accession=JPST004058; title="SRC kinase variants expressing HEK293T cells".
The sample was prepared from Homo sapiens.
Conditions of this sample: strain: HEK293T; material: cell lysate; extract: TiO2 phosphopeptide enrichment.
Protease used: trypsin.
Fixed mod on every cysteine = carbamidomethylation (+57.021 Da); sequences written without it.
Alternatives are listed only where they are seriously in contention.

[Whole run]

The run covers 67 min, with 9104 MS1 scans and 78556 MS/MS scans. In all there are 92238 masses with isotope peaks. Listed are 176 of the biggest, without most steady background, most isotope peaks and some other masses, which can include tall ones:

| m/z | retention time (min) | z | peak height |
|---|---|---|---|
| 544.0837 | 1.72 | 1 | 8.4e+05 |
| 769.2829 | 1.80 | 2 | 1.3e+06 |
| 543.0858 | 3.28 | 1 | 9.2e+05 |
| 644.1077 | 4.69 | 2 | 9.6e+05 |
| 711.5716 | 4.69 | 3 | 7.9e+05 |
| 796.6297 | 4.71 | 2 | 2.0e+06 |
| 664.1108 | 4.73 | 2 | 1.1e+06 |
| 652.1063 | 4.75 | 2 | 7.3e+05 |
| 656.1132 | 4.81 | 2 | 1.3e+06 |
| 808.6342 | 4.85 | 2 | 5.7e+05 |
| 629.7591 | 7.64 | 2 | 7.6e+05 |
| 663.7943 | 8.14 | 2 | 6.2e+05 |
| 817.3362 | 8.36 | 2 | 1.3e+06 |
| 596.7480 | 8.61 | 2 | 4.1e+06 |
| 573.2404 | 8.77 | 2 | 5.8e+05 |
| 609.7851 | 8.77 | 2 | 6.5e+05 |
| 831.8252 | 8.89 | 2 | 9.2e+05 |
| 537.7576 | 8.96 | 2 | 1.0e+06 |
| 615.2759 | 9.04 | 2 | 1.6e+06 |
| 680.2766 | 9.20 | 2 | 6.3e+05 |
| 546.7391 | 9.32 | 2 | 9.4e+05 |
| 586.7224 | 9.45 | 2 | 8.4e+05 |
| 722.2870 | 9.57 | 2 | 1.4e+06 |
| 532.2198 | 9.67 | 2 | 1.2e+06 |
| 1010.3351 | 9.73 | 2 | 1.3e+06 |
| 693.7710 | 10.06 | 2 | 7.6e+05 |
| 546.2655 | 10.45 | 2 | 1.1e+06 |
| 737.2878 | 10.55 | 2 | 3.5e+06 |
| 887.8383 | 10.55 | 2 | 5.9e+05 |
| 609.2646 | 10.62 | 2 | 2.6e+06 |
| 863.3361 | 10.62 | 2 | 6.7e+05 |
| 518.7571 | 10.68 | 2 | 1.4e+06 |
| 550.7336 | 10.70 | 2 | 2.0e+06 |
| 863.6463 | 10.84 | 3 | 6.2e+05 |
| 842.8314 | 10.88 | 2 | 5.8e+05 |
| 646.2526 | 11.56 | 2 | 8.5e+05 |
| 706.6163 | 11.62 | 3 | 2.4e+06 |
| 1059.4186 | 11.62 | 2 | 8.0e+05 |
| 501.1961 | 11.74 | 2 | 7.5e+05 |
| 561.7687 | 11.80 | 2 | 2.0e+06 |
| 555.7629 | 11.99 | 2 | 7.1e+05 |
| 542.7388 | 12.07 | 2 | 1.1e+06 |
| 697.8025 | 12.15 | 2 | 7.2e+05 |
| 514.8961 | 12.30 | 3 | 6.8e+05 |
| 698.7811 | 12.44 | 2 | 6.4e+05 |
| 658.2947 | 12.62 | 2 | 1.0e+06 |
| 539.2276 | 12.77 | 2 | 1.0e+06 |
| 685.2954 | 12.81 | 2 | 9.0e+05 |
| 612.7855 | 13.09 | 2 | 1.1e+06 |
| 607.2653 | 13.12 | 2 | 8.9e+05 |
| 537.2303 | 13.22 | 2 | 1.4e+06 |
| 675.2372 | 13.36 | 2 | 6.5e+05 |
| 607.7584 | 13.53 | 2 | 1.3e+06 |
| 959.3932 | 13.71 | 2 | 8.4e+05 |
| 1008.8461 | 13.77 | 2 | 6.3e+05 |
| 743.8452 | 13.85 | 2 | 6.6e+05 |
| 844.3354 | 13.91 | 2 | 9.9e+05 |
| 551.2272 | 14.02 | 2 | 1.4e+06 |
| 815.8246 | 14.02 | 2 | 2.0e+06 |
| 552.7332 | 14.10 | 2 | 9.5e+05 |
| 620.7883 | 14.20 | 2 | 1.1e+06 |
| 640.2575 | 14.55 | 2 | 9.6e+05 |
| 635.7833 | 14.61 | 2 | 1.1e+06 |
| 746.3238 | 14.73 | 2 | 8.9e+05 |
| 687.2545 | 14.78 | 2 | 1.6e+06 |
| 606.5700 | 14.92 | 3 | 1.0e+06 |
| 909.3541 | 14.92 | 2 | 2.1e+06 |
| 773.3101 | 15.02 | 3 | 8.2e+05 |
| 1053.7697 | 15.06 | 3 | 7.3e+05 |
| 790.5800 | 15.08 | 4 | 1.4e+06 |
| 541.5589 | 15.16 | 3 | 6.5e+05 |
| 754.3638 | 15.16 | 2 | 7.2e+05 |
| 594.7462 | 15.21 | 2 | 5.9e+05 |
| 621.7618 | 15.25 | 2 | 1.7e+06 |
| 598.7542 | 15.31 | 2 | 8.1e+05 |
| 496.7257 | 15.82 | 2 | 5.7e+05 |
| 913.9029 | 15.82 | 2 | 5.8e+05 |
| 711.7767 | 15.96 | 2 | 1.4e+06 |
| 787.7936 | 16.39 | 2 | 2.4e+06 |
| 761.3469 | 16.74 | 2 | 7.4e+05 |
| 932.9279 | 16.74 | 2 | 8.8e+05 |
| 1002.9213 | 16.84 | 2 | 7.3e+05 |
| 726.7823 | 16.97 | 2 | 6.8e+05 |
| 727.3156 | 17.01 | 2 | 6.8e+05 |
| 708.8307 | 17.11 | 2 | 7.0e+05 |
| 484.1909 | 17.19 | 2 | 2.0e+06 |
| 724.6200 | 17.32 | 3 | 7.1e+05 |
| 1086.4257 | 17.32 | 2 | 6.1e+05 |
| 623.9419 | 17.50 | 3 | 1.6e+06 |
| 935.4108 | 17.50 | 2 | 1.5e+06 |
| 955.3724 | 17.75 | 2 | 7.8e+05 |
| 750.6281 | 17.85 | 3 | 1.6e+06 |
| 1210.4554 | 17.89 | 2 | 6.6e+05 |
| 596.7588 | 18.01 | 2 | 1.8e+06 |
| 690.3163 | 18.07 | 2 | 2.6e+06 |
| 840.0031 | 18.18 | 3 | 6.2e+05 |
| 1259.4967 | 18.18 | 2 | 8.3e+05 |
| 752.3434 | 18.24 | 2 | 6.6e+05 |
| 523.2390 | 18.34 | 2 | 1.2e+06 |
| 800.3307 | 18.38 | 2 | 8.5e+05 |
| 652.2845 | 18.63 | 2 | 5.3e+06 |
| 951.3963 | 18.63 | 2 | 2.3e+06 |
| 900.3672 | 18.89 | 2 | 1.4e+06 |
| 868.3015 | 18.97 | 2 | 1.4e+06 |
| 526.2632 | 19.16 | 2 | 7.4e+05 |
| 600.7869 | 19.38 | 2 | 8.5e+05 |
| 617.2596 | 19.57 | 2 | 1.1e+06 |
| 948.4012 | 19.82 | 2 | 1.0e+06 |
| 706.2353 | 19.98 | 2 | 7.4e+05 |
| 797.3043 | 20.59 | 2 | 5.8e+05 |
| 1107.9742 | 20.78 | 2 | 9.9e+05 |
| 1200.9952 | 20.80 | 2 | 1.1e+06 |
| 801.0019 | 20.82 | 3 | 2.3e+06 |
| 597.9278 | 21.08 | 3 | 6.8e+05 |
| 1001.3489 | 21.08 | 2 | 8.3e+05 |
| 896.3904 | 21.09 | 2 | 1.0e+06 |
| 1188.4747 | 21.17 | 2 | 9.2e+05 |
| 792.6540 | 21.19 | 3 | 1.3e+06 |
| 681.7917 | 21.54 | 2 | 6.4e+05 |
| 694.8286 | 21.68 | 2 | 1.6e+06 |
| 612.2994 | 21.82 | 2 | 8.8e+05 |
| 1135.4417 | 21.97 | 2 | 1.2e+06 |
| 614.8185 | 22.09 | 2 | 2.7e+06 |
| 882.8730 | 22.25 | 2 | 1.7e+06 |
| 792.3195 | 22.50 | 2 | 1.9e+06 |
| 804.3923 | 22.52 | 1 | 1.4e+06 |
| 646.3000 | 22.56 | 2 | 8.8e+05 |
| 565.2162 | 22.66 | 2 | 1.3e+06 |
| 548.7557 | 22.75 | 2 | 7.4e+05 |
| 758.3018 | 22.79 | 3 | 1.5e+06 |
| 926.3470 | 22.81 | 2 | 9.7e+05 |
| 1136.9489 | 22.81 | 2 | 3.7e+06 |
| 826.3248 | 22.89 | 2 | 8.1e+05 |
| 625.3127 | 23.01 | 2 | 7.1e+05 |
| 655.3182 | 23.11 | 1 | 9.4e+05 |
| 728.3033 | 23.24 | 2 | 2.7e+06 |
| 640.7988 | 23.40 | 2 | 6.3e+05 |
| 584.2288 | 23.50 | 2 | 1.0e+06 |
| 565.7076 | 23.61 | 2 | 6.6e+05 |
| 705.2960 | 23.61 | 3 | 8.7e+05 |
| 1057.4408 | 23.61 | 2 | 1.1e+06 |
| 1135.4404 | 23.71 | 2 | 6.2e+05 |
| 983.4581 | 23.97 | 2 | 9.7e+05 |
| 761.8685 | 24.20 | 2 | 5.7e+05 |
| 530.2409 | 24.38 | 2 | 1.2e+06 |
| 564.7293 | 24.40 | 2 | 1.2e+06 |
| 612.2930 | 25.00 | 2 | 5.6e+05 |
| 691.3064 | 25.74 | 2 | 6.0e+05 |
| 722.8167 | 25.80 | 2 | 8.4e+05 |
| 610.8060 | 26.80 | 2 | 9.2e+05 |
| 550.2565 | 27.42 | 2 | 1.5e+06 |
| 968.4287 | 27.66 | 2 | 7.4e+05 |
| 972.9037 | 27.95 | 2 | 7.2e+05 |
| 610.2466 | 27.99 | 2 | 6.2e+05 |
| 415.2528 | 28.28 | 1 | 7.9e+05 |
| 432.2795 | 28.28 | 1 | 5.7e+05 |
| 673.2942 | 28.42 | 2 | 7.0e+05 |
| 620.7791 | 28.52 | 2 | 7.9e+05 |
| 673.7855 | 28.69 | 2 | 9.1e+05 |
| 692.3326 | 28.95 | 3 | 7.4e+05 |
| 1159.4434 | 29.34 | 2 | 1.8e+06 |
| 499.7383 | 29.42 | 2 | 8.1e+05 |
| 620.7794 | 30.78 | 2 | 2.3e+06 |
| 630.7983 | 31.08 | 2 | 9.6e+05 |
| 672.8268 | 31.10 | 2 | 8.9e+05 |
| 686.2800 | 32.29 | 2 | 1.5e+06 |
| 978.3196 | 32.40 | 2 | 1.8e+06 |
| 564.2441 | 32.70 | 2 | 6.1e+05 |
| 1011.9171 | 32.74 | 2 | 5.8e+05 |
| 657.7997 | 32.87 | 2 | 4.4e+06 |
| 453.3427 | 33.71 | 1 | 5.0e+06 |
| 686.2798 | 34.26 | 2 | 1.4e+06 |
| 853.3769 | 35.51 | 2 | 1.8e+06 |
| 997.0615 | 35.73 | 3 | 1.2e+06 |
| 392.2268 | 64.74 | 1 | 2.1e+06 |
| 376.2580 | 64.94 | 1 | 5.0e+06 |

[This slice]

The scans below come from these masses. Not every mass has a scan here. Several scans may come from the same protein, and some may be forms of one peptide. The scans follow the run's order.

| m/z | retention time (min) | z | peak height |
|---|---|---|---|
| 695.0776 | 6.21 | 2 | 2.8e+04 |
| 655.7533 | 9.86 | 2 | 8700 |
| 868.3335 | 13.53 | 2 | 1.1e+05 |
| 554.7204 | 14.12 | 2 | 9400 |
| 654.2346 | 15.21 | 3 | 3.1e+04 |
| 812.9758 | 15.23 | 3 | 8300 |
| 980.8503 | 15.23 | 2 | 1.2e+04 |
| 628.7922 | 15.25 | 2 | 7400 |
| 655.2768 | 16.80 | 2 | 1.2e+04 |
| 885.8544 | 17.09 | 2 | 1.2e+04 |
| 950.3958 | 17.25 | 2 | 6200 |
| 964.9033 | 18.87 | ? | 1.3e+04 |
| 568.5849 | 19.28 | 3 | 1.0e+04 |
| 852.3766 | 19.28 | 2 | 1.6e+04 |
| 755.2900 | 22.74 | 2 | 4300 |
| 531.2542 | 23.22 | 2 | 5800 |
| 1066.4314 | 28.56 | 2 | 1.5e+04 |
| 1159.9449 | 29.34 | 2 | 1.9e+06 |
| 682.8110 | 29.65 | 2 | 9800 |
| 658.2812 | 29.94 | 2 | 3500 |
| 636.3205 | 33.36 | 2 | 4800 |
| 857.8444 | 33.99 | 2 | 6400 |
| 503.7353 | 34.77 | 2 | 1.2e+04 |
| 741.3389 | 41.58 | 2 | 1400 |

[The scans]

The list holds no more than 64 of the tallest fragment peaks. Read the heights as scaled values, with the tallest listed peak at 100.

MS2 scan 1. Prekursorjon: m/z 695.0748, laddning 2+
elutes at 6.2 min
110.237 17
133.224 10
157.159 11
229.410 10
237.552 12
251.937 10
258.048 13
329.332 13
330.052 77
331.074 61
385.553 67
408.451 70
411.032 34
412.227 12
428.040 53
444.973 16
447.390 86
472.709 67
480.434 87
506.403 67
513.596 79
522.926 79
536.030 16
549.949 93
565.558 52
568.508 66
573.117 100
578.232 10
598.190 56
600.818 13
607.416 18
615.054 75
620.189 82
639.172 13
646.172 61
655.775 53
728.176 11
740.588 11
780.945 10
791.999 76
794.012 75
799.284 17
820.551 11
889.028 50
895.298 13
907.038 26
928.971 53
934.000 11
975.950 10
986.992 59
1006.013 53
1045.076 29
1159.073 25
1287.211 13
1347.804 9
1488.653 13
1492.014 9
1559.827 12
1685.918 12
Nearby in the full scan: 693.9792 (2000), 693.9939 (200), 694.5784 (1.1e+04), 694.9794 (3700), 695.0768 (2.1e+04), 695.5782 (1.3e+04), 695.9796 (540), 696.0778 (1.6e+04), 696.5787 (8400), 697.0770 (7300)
Fragment assignments: no assignments
Peptide: no reliable match

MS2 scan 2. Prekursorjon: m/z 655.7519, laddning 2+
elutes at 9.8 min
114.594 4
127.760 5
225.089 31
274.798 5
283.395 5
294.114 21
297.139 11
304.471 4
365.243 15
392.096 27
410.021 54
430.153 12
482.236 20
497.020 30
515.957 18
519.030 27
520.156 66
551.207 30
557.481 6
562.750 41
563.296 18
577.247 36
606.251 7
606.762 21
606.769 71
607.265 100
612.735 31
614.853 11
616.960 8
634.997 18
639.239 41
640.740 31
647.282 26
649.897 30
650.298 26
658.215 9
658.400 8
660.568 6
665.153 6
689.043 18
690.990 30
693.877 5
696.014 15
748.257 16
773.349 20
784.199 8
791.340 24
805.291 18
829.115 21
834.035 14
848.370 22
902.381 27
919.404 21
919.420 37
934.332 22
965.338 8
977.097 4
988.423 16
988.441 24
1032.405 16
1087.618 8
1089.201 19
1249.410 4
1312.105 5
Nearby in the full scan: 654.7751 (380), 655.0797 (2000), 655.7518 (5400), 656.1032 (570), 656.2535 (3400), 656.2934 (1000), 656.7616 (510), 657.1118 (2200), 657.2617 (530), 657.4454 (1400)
Fragment assignments:
* 791.34 = y7+
* 848.37 = y8+ +G
* 919.40 = y9+ +A
* 392.10 = b3+ +S(ph)HS
* 520.16 = b5+ +AG
* 748.26 = b7+ +EV
* 805.29 = b8+ +G
* 934.33 = b9+ +E
* 773.35 = y7-H2O+
* 902.38 = y9-NH3+
* 988.44 = y10-H2O+
* 650.30 = b7-H3PO4+
* 606.77 = p-H3PO4++
* 607.27 = p-H3PO4++ iso1
Peptide: S(ph)HSAGEVGEDSR [0.60]; alternatively SHS(ph)AGEVGEDSR [0.40]
Positional isomers that this scan does not fully resolve.

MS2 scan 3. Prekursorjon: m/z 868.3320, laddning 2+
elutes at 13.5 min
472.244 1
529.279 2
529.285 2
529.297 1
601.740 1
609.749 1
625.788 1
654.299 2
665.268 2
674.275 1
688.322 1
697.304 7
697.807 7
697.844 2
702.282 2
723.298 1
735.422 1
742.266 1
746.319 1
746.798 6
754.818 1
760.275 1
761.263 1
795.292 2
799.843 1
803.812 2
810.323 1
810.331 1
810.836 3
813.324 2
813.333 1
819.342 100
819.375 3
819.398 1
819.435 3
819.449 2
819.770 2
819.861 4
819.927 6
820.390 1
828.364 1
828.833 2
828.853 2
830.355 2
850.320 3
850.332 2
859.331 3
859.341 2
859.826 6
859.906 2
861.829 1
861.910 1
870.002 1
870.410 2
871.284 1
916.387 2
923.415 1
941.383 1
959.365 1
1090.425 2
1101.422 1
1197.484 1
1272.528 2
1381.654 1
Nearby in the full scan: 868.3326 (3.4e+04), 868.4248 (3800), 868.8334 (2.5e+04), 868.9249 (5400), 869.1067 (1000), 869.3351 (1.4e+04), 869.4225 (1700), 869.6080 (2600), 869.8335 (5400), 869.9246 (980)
Fragment assignments:
* 813.32 = y6+
* 1090.43 = y8+ +NY
* 609.75 = y9++ +Q
* 674.28 = y10++ +E
* 803.81 = y13++ +DSG
* 760.28 = b7+
* 529.29 = y4-H3PO4+
* 959.37 = y7-NH3+
* 665.27 = y10-H2O++
* 697.30 = y12-H3PO4++
* 754.82 = y13-H3PO4++
* 795.29 = y13-NH3++
* 742.27 = b7-H2O+
* 819.34 = p-H3PO4++
* 859.33 = p-H2O++
* 859.83 = p-NH3++
* 697.81 = y12-H3PO4++ iso1
Peptide: (ac)-SDSGEQNYGERES(ph)R [0.99]

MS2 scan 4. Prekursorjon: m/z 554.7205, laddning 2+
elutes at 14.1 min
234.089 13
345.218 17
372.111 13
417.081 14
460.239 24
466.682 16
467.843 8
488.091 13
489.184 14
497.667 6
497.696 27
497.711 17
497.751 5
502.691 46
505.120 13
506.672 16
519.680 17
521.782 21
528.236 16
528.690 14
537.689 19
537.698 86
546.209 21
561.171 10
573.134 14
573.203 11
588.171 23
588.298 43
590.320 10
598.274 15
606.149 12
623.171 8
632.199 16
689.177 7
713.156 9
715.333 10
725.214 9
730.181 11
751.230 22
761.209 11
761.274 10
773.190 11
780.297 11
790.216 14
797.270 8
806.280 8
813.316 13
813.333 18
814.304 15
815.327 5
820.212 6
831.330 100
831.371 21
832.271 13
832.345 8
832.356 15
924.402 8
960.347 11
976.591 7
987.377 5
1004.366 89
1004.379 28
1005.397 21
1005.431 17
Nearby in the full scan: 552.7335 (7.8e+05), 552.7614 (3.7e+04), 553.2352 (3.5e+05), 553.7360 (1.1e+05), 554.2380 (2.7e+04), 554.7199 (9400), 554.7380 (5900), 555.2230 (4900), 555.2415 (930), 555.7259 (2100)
Fragment assignments:
* 345.22 = y3+ +TPK
* 460.24 = y4+ +D
* 588.30 = y5+ +Q
* 831.33 = y6+ +Y(ph)
* 497.70 = y7++ +Y
* 813.32 = y6-H2O+
* 814.30 = y6-NH3+
* 489.18 = y7-NH3++
* 546.21 = p-NH3++
* 588.17 = int Y(ph)QDT
Peptide: NYY(ph)QDTPK [0.99]

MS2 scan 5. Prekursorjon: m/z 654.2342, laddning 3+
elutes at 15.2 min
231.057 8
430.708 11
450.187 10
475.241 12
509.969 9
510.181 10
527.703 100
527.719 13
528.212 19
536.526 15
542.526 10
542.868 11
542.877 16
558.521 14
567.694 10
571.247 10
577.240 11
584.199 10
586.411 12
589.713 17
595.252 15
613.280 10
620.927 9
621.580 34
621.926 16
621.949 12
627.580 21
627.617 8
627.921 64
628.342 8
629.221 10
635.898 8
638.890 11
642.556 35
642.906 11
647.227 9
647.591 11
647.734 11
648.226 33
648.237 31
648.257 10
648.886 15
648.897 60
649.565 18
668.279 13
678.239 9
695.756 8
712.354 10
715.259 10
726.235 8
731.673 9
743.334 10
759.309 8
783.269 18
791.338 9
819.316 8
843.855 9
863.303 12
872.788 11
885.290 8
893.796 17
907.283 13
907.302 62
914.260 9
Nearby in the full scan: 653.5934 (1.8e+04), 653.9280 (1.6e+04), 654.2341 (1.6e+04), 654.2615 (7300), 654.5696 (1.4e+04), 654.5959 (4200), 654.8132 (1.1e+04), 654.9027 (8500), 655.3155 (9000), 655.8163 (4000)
Fragment assignments:
* 783.27 = y5+
* 527.70 = y7++ +DR
* 907.30 = b7+
* 589.71 = b9++ +DR
* 647.23 = b10++ +D
* 893.80 = b13++ +Y(ph)YS
* 885.29 = b13-NH3++
* 621.58 = p-H3PO4+++
* 648.23 = p-H2O+++
* 647.73 = b10++ iso1
Peptide: GY(ph)DRGYDDRDY(ph)YSR [0.25]; alternatively GYDRGY(ph)DDRDY(ph)YSR [0.25]; alternatively GY(ph)DRGYDDRDYY(ph)SR [0.15]; alternatively GYDRGY(ph)DDRDYY(ph)SR [0.15]; alternatively none of these [0.20]
Positional isomers that this scan does not fully resolve.

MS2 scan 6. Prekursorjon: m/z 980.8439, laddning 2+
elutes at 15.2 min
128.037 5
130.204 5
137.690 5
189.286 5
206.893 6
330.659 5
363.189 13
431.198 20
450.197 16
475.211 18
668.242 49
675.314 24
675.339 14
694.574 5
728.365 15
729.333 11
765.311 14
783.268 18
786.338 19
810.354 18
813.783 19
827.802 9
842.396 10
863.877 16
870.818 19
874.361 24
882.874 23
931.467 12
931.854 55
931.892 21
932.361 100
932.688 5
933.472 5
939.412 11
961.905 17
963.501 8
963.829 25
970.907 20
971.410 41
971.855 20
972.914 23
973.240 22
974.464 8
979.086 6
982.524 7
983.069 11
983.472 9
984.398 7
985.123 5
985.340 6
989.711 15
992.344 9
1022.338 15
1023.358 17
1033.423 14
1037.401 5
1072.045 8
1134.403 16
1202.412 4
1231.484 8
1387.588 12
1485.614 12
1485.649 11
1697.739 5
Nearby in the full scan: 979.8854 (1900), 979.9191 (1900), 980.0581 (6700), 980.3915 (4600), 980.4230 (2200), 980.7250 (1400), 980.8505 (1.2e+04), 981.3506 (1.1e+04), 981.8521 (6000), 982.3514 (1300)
Fragment assignments:
* 668.24 = y4+
* 783.27 = y5+ +D
* 870.82 = y12++
* 1022.34 = b8+
* 931.85 = p-H3PO4++
* 971.86 = p-H2O++
* 932.36 = p-H3PO4++ iso1
Peptide: GYDRGY(ph)DDRDYY(ph)SR [0.60]; alternatively GY(ph)DRGYDDRDYY(ph)SR [0.15]; alternatively GYDRGY(ph)DDRDY(ph)YSR [0.10]; alternatively none of these [0.15]
Positional isomers that this scan does not fully resolve.

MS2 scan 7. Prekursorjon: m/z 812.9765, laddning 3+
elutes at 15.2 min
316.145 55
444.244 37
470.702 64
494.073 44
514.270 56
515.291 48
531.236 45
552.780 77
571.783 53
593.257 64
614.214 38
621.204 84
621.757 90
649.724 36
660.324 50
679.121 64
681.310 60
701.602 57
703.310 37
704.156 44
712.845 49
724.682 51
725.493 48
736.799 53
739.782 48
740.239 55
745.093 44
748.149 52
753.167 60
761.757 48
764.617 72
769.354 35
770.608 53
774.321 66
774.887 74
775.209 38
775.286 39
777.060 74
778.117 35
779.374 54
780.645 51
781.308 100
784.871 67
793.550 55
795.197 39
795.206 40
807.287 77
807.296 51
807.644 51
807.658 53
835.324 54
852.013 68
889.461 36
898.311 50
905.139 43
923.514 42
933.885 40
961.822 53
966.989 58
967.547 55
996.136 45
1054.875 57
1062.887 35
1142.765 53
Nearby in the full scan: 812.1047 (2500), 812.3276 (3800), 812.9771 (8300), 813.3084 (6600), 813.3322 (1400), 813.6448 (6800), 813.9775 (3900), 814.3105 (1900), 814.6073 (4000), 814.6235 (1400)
Fragment assignments: no assignments
Peptide: no reliable match

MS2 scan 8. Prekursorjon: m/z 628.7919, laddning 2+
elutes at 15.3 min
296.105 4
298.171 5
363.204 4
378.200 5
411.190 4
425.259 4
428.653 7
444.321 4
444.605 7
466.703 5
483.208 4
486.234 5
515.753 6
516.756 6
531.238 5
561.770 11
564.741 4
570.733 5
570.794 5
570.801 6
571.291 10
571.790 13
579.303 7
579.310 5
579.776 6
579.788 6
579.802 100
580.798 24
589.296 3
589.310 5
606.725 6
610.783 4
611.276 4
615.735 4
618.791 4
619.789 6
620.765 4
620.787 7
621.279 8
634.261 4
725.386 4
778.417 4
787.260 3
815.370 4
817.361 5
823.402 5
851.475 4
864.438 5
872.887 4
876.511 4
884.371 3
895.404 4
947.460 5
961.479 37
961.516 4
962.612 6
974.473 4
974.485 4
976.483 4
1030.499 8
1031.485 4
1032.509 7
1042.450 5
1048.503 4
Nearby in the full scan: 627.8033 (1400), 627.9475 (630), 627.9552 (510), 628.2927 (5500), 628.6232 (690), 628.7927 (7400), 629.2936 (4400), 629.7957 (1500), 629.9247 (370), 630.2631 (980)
Fragment assignments:
* 864.44 = y8+
* 961.48 = y9+ +P
* 564.74 = y10++ +S(ph)
* 296.11 = b2+ +KS(ph)
* 1030.50 = y10-H3PO4+
* 515.75 = y10-H3PO4++
* 725.39 = b7-H3PO4+
* 579.80 = p-H3PO4++
* 619.79 = p-H2O++
Peptide: KS(ph)PSLTEASEK [0.90]

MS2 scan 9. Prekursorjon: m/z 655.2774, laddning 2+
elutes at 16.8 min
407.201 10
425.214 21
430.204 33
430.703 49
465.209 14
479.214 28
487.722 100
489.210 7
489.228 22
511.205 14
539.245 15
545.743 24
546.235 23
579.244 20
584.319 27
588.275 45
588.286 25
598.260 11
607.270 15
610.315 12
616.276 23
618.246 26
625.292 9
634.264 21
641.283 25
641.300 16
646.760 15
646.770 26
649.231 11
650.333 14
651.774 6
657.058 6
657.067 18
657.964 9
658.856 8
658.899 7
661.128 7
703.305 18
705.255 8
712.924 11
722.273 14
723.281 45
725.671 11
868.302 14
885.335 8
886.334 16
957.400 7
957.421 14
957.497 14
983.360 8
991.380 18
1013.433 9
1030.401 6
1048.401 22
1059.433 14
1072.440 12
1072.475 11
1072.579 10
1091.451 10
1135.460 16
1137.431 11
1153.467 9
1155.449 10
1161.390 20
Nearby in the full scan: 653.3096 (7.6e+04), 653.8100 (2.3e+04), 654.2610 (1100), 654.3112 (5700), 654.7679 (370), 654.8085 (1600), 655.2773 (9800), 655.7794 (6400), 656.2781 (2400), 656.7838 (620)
Fragment assignments:
* 425.21 = y3+ +YSR
* 588.28 = y4+ +Y
* 703.31 = y5+ +D
* 430.20 = y6++ +R
* 487.72 = y7++ +D
* 722.27 = b6+
* 885.34 = b7+ +Y
* 1048.40 = b8+ +Y
* 407.20 = y3-H2O+
* 957.40 = y7-NH3+
* 1072.44 = y8-NH3+
* 618.25 = y9-NH3++
* 705.26 = b6-NH3+
* 868.30 = b7-NH3+
* 1030.40 = b8-H2O+
* 646.76 = p-NH3++
* 598.26 = int RDYY
Peptide: GYDDRDYYSR [0.99]

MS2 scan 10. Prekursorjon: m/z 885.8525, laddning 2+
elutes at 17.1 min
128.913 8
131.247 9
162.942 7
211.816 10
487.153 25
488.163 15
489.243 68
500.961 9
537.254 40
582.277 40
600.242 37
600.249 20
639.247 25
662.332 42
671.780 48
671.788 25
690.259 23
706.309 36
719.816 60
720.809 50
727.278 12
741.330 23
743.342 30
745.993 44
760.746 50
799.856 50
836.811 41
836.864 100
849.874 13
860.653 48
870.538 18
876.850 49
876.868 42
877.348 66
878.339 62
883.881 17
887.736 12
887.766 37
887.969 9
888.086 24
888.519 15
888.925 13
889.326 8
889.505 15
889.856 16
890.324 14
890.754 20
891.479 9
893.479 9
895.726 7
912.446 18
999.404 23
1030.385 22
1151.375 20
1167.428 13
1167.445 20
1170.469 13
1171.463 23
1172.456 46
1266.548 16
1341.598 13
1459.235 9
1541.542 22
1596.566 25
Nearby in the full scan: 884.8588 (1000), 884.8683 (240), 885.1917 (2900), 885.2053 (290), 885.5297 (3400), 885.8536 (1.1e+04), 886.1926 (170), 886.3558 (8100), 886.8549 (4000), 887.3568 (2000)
Fragment assignments:
* 489.24 = y4+
* 741.33 = y6+ +HD
* 999.40 = y8+ +EE
* 1171.46 = y10+ +GD
* 487.15 = b4+
* 600.24 = b5+ +I
* 1030.39 = b9+
* 1167.43 = b10+ +H
* 1596.57 = b14+
* 1266.55 = y11-H2O+
* 639.25 = b6-H2O+
* 836.86 = p-H3PO4++
* 876.85 = p-H2O++
* 877.35 = p-NH3++
Peptide: VSY(ph)GIGDEEHDQEGR [0.95]

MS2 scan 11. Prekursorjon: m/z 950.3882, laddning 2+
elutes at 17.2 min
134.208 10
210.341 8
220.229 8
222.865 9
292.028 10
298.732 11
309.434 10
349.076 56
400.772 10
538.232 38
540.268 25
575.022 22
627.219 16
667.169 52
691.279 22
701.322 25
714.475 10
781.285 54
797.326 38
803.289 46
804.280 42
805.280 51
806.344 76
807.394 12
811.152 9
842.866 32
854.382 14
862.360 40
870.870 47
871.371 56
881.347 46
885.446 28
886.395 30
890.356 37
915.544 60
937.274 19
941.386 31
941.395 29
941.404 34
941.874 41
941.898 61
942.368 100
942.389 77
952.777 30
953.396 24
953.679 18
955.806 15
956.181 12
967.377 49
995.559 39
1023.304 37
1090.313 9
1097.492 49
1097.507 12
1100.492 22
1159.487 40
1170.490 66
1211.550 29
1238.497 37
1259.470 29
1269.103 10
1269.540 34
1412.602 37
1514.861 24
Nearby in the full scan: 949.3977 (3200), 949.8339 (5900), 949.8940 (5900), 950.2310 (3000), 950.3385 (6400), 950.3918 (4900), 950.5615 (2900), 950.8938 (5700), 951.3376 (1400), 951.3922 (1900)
Fragment assignments:
* 886.40 = y8+
* 1097.49 = y10+ +PN
* 1211.55 = y11+ +N
* 1412.60 = y13+ +SN
* 803.29 = b6+
* 941.39 = p-H2O++
* 941.87 = p-NH3++
Peptide: MY(ph)LSNNPNSHTDNNAK [0.90]

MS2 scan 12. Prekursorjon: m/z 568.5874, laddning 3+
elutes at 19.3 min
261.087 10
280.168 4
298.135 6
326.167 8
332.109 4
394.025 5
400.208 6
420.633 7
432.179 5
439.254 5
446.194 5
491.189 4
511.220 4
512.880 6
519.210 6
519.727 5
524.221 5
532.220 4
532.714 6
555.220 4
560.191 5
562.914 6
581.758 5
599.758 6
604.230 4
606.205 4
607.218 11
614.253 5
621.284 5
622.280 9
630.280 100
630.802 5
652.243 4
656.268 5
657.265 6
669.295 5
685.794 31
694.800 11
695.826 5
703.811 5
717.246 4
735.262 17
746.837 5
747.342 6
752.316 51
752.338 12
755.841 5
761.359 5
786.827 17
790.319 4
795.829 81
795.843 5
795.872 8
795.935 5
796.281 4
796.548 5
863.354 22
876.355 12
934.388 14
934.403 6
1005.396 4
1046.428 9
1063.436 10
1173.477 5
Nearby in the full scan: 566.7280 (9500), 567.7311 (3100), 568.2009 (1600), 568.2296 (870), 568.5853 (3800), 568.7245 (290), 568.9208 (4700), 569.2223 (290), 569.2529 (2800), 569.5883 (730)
Fragment assignments:
* 491.19 = y3+ +Y(ph)TK
* 735.26 = y5+ +ED
* 863.35 = y6+ +K
* 432.18 = y6++
* 934.39 = y7+ +A
* 1063.44 = y8+ +E
* 532.22 = y8++
* 581.76 = y9++ +V
* 630.28 = y10++ +P
* 694.80 = y11++ +E
* 752.32 = y12++ +D
* 795.83 = y13++ +S
* 717.25 = y5-H2O+
* 685.79 = y11-H2O++
* 786.83 = y13-H2O++
* 298.14 = b3-H2O+
* 752.34 = b7-H2O+
* 562.91 = p-NH3+++
* 332.11 = int SDE
Peptide: LSDEPVEAKEDY(ph)TK [0.99]

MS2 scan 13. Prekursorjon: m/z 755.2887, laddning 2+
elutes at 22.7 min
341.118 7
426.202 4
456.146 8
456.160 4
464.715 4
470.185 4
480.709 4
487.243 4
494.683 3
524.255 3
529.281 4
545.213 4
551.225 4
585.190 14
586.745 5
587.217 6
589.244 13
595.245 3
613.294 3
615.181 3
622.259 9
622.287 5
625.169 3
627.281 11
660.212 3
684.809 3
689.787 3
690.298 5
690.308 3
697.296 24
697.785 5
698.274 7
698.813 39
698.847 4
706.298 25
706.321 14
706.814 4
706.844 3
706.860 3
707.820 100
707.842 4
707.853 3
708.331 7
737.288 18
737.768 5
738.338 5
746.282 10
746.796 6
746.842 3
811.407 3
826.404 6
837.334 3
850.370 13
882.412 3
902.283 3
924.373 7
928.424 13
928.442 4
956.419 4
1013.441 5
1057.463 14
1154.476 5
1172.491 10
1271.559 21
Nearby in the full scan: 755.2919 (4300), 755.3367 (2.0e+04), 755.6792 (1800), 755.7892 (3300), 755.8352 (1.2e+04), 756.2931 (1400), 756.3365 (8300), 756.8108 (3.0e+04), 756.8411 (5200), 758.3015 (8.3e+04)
Fragment assignments:
* 551.23 = y4+
* 622.26 = y5+ +A
* 737.29 = y6+ +D
* 850.37 = y7+ +L
* 1013.44 = y8+ +Y
* 660.21 = b6+
* 706.30 = p-H3PO4++
* 746.28 = p-H2O++
Peptide: QSGGS(ph)YLDAECSR [0.65]; alternatively QS(ph)GGSYLDAECSR [0.25]; alternatively none of these [0.10]
Positional isomers that this scan does not fully resolve.

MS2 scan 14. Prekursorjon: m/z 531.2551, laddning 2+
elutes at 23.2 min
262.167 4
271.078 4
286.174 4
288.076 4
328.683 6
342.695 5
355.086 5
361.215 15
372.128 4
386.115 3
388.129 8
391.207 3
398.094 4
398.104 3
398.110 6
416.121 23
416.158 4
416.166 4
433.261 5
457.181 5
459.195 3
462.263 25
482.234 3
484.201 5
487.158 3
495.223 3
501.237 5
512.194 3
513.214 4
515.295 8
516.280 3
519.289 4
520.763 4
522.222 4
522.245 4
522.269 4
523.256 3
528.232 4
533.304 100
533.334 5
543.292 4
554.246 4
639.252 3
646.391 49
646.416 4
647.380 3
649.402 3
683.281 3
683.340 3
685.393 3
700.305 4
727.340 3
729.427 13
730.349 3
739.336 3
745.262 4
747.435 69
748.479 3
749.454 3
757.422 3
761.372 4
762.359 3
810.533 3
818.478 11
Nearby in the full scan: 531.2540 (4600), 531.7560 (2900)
Fragment assignments:
* 361.22 = y3+ +VSR
* 462.26 = y4+ +T
* 533.30 = y5+ +A
* 646.39 = y6+ +L
* 747.44 = y7+ +T
* 818.48 = y8+ +A
* 416.12 = b3+ +Y(ph)AT
* 515.30 = y5-H2O+
* 516.28 = y5-NH3+
* 729.43 = y7-H2O+
* 398.11 = b3-H2O+
* 683.28 = b6-H2O+
* 388.13 = a3+
* 522.25 = p-H2O++
* 286.17 = int ATL
Peptide: Y(ph)ATLATVSR [0.99]

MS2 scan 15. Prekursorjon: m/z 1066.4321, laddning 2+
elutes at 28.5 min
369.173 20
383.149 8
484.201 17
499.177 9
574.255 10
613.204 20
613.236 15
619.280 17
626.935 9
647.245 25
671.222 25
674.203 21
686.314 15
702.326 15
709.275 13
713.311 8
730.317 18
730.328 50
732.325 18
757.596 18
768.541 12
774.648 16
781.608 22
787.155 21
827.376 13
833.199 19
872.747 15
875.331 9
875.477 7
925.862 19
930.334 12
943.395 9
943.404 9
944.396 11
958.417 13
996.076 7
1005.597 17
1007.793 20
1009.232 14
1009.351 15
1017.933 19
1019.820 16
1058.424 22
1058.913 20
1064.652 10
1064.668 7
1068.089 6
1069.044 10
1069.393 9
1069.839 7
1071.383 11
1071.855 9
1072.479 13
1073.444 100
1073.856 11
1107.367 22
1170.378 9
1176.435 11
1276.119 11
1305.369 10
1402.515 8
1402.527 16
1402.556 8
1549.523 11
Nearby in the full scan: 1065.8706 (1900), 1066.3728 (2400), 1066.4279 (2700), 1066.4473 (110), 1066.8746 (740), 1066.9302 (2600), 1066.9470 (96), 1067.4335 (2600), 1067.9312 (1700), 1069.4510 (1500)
Fragment assignments:
* 875.33 = y7+
* 1402.53 = y12+
* 730.33 = b6+
* 827.38 = b7+ +P
* 958.42 = b8+ +M
* 1073.44 = b9+ +D
* 484.20 = b4-H2O+
* 702.33 = a6+
Peptide: KDEELDPMDPSSY(ph)SDAPR [0.50]; alternatively KDEELDPMDPSSYS(ph)DAPR [0.30]; alternatively KDEELDPMDPSS(ph)YSDAPR [0.10]; alternatively none of these [0.10]
Positional isomers that this scan does not fully resolve.

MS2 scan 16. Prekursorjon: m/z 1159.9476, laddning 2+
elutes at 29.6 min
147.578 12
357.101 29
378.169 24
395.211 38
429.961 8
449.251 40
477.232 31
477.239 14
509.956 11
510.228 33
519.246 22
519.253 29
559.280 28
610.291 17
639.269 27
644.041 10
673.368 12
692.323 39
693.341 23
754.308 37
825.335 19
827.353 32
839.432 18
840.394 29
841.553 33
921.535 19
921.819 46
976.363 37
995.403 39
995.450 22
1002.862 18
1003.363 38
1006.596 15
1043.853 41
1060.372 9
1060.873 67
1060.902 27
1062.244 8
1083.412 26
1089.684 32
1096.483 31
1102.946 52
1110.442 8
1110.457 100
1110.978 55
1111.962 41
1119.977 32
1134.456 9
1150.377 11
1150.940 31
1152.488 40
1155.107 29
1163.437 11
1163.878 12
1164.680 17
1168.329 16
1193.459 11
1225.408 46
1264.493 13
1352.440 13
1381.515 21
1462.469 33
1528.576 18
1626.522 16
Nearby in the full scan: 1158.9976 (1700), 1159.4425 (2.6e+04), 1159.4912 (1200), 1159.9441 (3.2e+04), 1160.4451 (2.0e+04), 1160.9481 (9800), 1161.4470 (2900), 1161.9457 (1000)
Fragment assignments: no assignments
Peptide: unknown

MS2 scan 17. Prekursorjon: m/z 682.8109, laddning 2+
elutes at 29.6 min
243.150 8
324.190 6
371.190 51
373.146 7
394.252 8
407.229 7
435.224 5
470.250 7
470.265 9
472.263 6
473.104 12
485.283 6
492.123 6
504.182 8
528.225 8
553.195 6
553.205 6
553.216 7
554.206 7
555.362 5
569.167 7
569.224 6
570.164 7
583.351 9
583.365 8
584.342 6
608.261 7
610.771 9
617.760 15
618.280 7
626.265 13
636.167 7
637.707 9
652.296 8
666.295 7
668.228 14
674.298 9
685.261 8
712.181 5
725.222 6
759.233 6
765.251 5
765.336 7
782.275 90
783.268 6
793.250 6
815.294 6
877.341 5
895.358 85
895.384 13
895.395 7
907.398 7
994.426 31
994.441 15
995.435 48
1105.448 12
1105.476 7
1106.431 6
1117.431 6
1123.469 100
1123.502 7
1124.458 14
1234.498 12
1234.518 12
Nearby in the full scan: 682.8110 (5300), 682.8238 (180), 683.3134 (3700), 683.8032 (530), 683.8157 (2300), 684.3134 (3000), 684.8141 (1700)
Fragment assignments:
* 553.21 = y3+ +Y(ph)YK
* 668.23 = y4+ +D
* 782.28 = y5+ +N
* 895.36 = y6+ +L
* 994.43 = y7+ +V
* 1123.47 = y8+ +E
* 626.27 = y9++ +Q
* 371.19 = b3+ +LQE
* 470.27 = b4+ +V
* 583.35 = b5+ +L
* 765.25 = y5-NH3+
* 877.34 = y6-H2O+
* 1105.45 = y8-H2O+
* 1106.43 = y8-NH3+
* 1234.50 = y9-NH3+
* 617.76 = y9-NH3++
* 674.30 = p-NH3++
* 473.10 = int NDY(ph)
* 636.17 = int NDY(ph)Y
Peptide: LQEVLNDY(ph)YK [0.65]; alternatively LQEVLNDYY(ph)K [0.30]
Positional isomers that this scan does not fully resolve.

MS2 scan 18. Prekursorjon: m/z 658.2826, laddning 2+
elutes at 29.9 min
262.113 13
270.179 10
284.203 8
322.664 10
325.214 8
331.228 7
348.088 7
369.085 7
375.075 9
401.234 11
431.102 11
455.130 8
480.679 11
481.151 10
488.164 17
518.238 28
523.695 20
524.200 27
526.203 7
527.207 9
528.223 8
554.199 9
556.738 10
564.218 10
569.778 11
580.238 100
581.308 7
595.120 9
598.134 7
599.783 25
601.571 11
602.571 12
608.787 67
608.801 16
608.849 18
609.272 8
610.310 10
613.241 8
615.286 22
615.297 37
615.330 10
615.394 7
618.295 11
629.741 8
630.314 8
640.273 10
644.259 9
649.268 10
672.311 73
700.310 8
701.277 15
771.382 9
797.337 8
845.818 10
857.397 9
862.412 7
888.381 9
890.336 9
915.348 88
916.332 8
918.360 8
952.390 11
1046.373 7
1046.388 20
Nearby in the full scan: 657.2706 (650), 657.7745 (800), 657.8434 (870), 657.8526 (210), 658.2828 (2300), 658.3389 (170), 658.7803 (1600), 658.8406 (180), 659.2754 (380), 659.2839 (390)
Fragment assignments:
* 518.24 = y5+
* 615.30 = y6+ +P
* 672.31 = y7+ +G
* 915.35 = y8+ +Y(ph)
* 1046.39 = y9+ +M
* 523.70 = y9++
* 580.24 = y10++ +L
* 270.18 = b3+ +GVL
* 644.26 = b5+ +MY(ph)
* 701.28 = b6+ +G
* 952.39 = b9+ +PPG
* 649.27 = p-H2O++
* 375.08 = int MY(ph)
* 488.16 = int LMY(ph)
Peptide: GVLMY(ph)GPPGCGK [0.99]

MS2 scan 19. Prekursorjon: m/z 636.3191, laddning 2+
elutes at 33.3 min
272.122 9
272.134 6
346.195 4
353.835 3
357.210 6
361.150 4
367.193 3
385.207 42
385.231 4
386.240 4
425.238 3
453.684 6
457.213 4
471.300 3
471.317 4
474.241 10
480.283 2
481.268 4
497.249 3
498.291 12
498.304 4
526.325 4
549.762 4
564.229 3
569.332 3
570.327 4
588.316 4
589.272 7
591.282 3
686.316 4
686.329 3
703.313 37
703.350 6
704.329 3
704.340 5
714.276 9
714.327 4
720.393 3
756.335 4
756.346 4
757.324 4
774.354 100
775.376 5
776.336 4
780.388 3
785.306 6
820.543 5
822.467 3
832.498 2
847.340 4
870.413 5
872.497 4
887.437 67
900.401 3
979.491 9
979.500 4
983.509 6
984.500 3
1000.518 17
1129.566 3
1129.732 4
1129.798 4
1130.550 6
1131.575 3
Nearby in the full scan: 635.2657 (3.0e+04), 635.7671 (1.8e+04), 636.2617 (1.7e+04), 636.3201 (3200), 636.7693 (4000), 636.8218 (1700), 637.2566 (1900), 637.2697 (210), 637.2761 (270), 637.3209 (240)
Fragment assignments:
* 887.44 = y7+
* 1000.52 = y8+ +L
* 1129.57 = y9+ +E
* 272.12 = b3+ +AAE
* 385.21 = b4+ +L
* 870.41 = y7-NH3+
* 983.51 = y8-NH3+
* 367.19 = b4-H2O+
Peptide: AAELFVET(ph)IAK [0.85]; alternatively none of these [0.15]

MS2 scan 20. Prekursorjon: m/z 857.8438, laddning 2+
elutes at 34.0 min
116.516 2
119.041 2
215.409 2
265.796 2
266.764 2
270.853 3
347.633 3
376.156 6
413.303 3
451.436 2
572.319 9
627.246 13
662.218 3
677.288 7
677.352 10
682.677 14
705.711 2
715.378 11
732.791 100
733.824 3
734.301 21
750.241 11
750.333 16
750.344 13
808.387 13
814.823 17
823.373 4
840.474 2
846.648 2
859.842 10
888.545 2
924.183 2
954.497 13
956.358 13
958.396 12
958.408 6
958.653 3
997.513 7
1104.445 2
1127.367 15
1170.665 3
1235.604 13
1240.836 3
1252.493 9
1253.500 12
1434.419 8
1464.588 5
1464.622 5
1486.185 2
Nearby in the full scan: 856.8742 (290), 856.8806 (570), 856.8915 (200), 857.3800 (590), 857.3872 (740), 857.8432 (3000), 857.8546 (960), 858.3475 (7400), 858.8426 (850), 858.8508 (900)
Fragment assignments:
* 715.38 = y7+
* 958.41 = y8+ +Y(ph)
* 1252.49 = y10+ +YM
* 1464.59 = y12+ +PD
* 732.79 = y12++
* 1253.50 = y10+ iso1
Peptide: SYPDYMY(ph)GSPGELR [0.85]; alternatively none of these [0.15]

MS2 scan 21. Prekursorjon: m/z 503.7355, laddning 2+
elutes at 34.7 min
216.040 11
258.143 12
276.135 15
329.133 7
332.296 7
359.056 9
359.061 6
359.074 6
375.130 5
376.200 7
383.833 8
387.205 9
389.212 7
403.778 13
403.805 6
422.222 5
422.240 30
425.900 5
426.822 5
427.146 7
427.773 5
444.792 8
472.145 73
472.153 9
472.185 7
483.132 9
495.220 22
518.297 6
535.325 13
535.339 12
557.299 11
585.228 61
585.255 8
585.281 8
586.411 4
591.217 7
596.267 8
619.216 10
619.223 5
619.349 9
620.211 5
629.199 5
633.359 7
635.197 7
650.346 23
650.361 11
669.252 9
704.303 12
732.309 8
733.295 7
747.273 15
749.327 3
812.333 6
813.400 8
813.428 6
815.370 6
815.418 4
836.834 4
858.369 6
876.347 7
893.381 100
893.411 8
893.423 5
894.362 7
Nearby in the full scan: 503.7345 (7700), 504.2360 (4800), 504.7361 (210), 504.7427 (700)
Fragment assignments:
* 422.24 = y3+ +FQK
* 535.33 = y4+ +I
* 650.35 = y5+ +D
* 893.38 = y6+ +Y(ph)
* 472.15 = b3+ +IY(ph)D
* 585.23 = b4+ +I
* 732.31 = b5+ +F
* 258.14 = y2-NH3+
* 518.30 = y4-NH3+
* 876.35 = y6-NH3+
* 704.30 = a5+
* 495.22 = p-NH3++
* 276.14 = int FQ
* 359.06 = int Y(ph)D
* 619.22 = int Y(ph)DIF
Peptide: IY(ph)DIFQK [0.85]; alternatively IY(ph)DLFQK [0.15]
Leucine and isoleucine cannot be told apart here.

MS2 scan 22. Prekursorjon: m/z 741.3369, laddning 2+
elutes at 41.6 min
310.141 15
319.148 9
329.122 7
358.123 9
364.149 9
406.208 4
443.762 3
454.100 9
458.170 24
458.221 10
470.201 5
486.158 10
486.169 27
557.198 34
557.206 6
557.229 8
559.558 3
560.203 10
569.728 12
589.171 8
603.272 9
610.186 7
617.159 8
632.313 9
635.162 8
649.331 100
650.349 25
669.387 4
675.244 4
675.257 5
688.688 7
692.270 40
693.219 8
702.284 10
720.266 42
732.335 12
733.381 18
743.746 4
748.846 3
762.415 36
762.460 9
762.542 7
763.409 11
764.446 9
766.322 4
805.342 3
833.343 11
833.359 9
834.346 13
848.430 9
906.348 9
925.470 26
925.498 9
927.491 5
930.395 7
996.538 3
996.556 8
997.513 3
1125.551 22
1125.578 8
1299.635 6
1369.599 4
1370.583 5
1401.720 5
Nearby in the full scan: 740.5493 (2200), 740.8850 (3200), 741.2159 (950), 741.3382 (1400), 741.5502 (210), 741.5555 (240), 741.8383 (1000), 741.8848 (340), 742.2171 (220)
Fragment assignments:
* 649.33 = y5+
* 762.42 = y6+ +L
* 925.47 = y7+ +Y
* 1125.55 = y9+ +EA
* 486.17 = b3+ +LY(ph)E
* 557.20 = b4+ +A
* 720.27 = b5+ +Y
* 833.34 = b6+ +L
* 930.40 = b7+ +P
* 406.21 = y3-NH3+
* 632.31 = y5-NH3+
* 329.12 = a2+
* 458.17 = a3+
* 692.27 = a5+
* 732.34 = p-H2O++
* 364.15 = int EAY
Peptide: LY(ph)EAYLPETFR [0.99]

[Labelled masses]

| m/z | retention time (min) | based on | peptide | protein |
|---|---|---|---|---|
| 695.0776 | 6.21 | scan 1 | unknown | - |
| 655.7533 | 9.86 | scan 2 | S(ph)HSAGEVGEDSR (site uncertain) | HECW2 |
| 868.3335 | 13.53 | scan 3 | (ac)-SDSGEQNYGERES(ph)R | TRA2B |
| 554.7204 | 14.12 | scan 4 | NYY(ph)QDTPK | NOP16 |
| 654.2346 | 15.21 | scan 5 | GY(ph)DRGYDDRDY(ph)YSR (only a guess) | TRA2B, if the peptide is right |
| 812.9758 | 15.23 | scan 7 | unknown | - |
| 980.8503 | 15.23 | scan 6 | GYDRGY(ph)DDRDYY(ph)SR (site uncertain) | TRA2B |
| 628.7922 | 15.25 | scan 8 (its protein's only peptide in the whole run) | KS(ph)PSLTEASEK | DCLRE1A (rests on one peptide) |
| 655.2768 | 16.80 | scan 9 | GYDDRDYYSR | TRA2B |
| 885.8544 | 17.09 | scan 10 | VSY(ph)GIGDEEHDQEGR | APEX1 |
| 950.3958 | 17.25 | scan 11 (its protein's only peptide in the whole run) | MY(ph)LSNNPNSHTDNNAK | TFAP2A (rests on one peptide) |
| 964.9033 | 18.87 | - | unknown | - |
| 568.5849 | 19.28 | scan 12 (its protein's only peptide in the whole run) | LSDEPVEAKEDY(ph)TK | RNASEH2B (rests on one peptide) |
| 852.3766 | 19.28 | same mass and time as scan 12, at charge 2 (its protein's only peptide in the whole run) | LSDEPVEAKEDY(ph)TK | RNASEH2B (rests on one peptide) |
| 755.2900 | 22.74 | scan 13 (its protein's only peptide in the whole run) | QSGGS(ph)YLDAECSR (site uncertain) | SNRNP48 (rests on one peptide) |
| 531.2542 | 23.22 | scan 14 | Y(ph)ATLATVSR | DYNC1H1 |
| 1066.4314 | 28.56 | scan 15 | KDEELDPMDPSSY(ph)SDAPR (site uncertain) | PQBP1 |
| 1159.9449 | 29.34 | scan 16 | unknown | - |
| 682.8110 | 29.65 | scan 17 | LQEVLNDY(ph)YK (site uncertain) | LTV1 |
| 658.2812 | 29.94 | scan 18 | GVLMY(ph)GPPGCGK | PSMC4 |
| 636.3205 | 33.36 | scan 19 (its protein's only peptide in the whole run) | AAELFVET(ph)IAK | POLE4 (rests on one peptide) |
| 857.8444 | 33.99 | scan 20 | SYPDYMY(ph)GSPGELR | HOXC9 |
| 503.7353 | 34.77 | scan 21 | IY(ph)DIFQK | EIF4A1 (or a close relative) |
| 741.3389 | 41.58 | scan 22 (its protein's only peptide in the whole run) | LY(ph)EAYLPETFR | SMAP2 (rests on one peptide) |

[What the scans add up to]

- Scans 3, 6 and 9: 3 peptides of Transformer-2 protein homolog beta (TRA2B, P62995). These scans cover residues 2-15 and 225-238 of its 288 residues. Scan 5 may belong here too.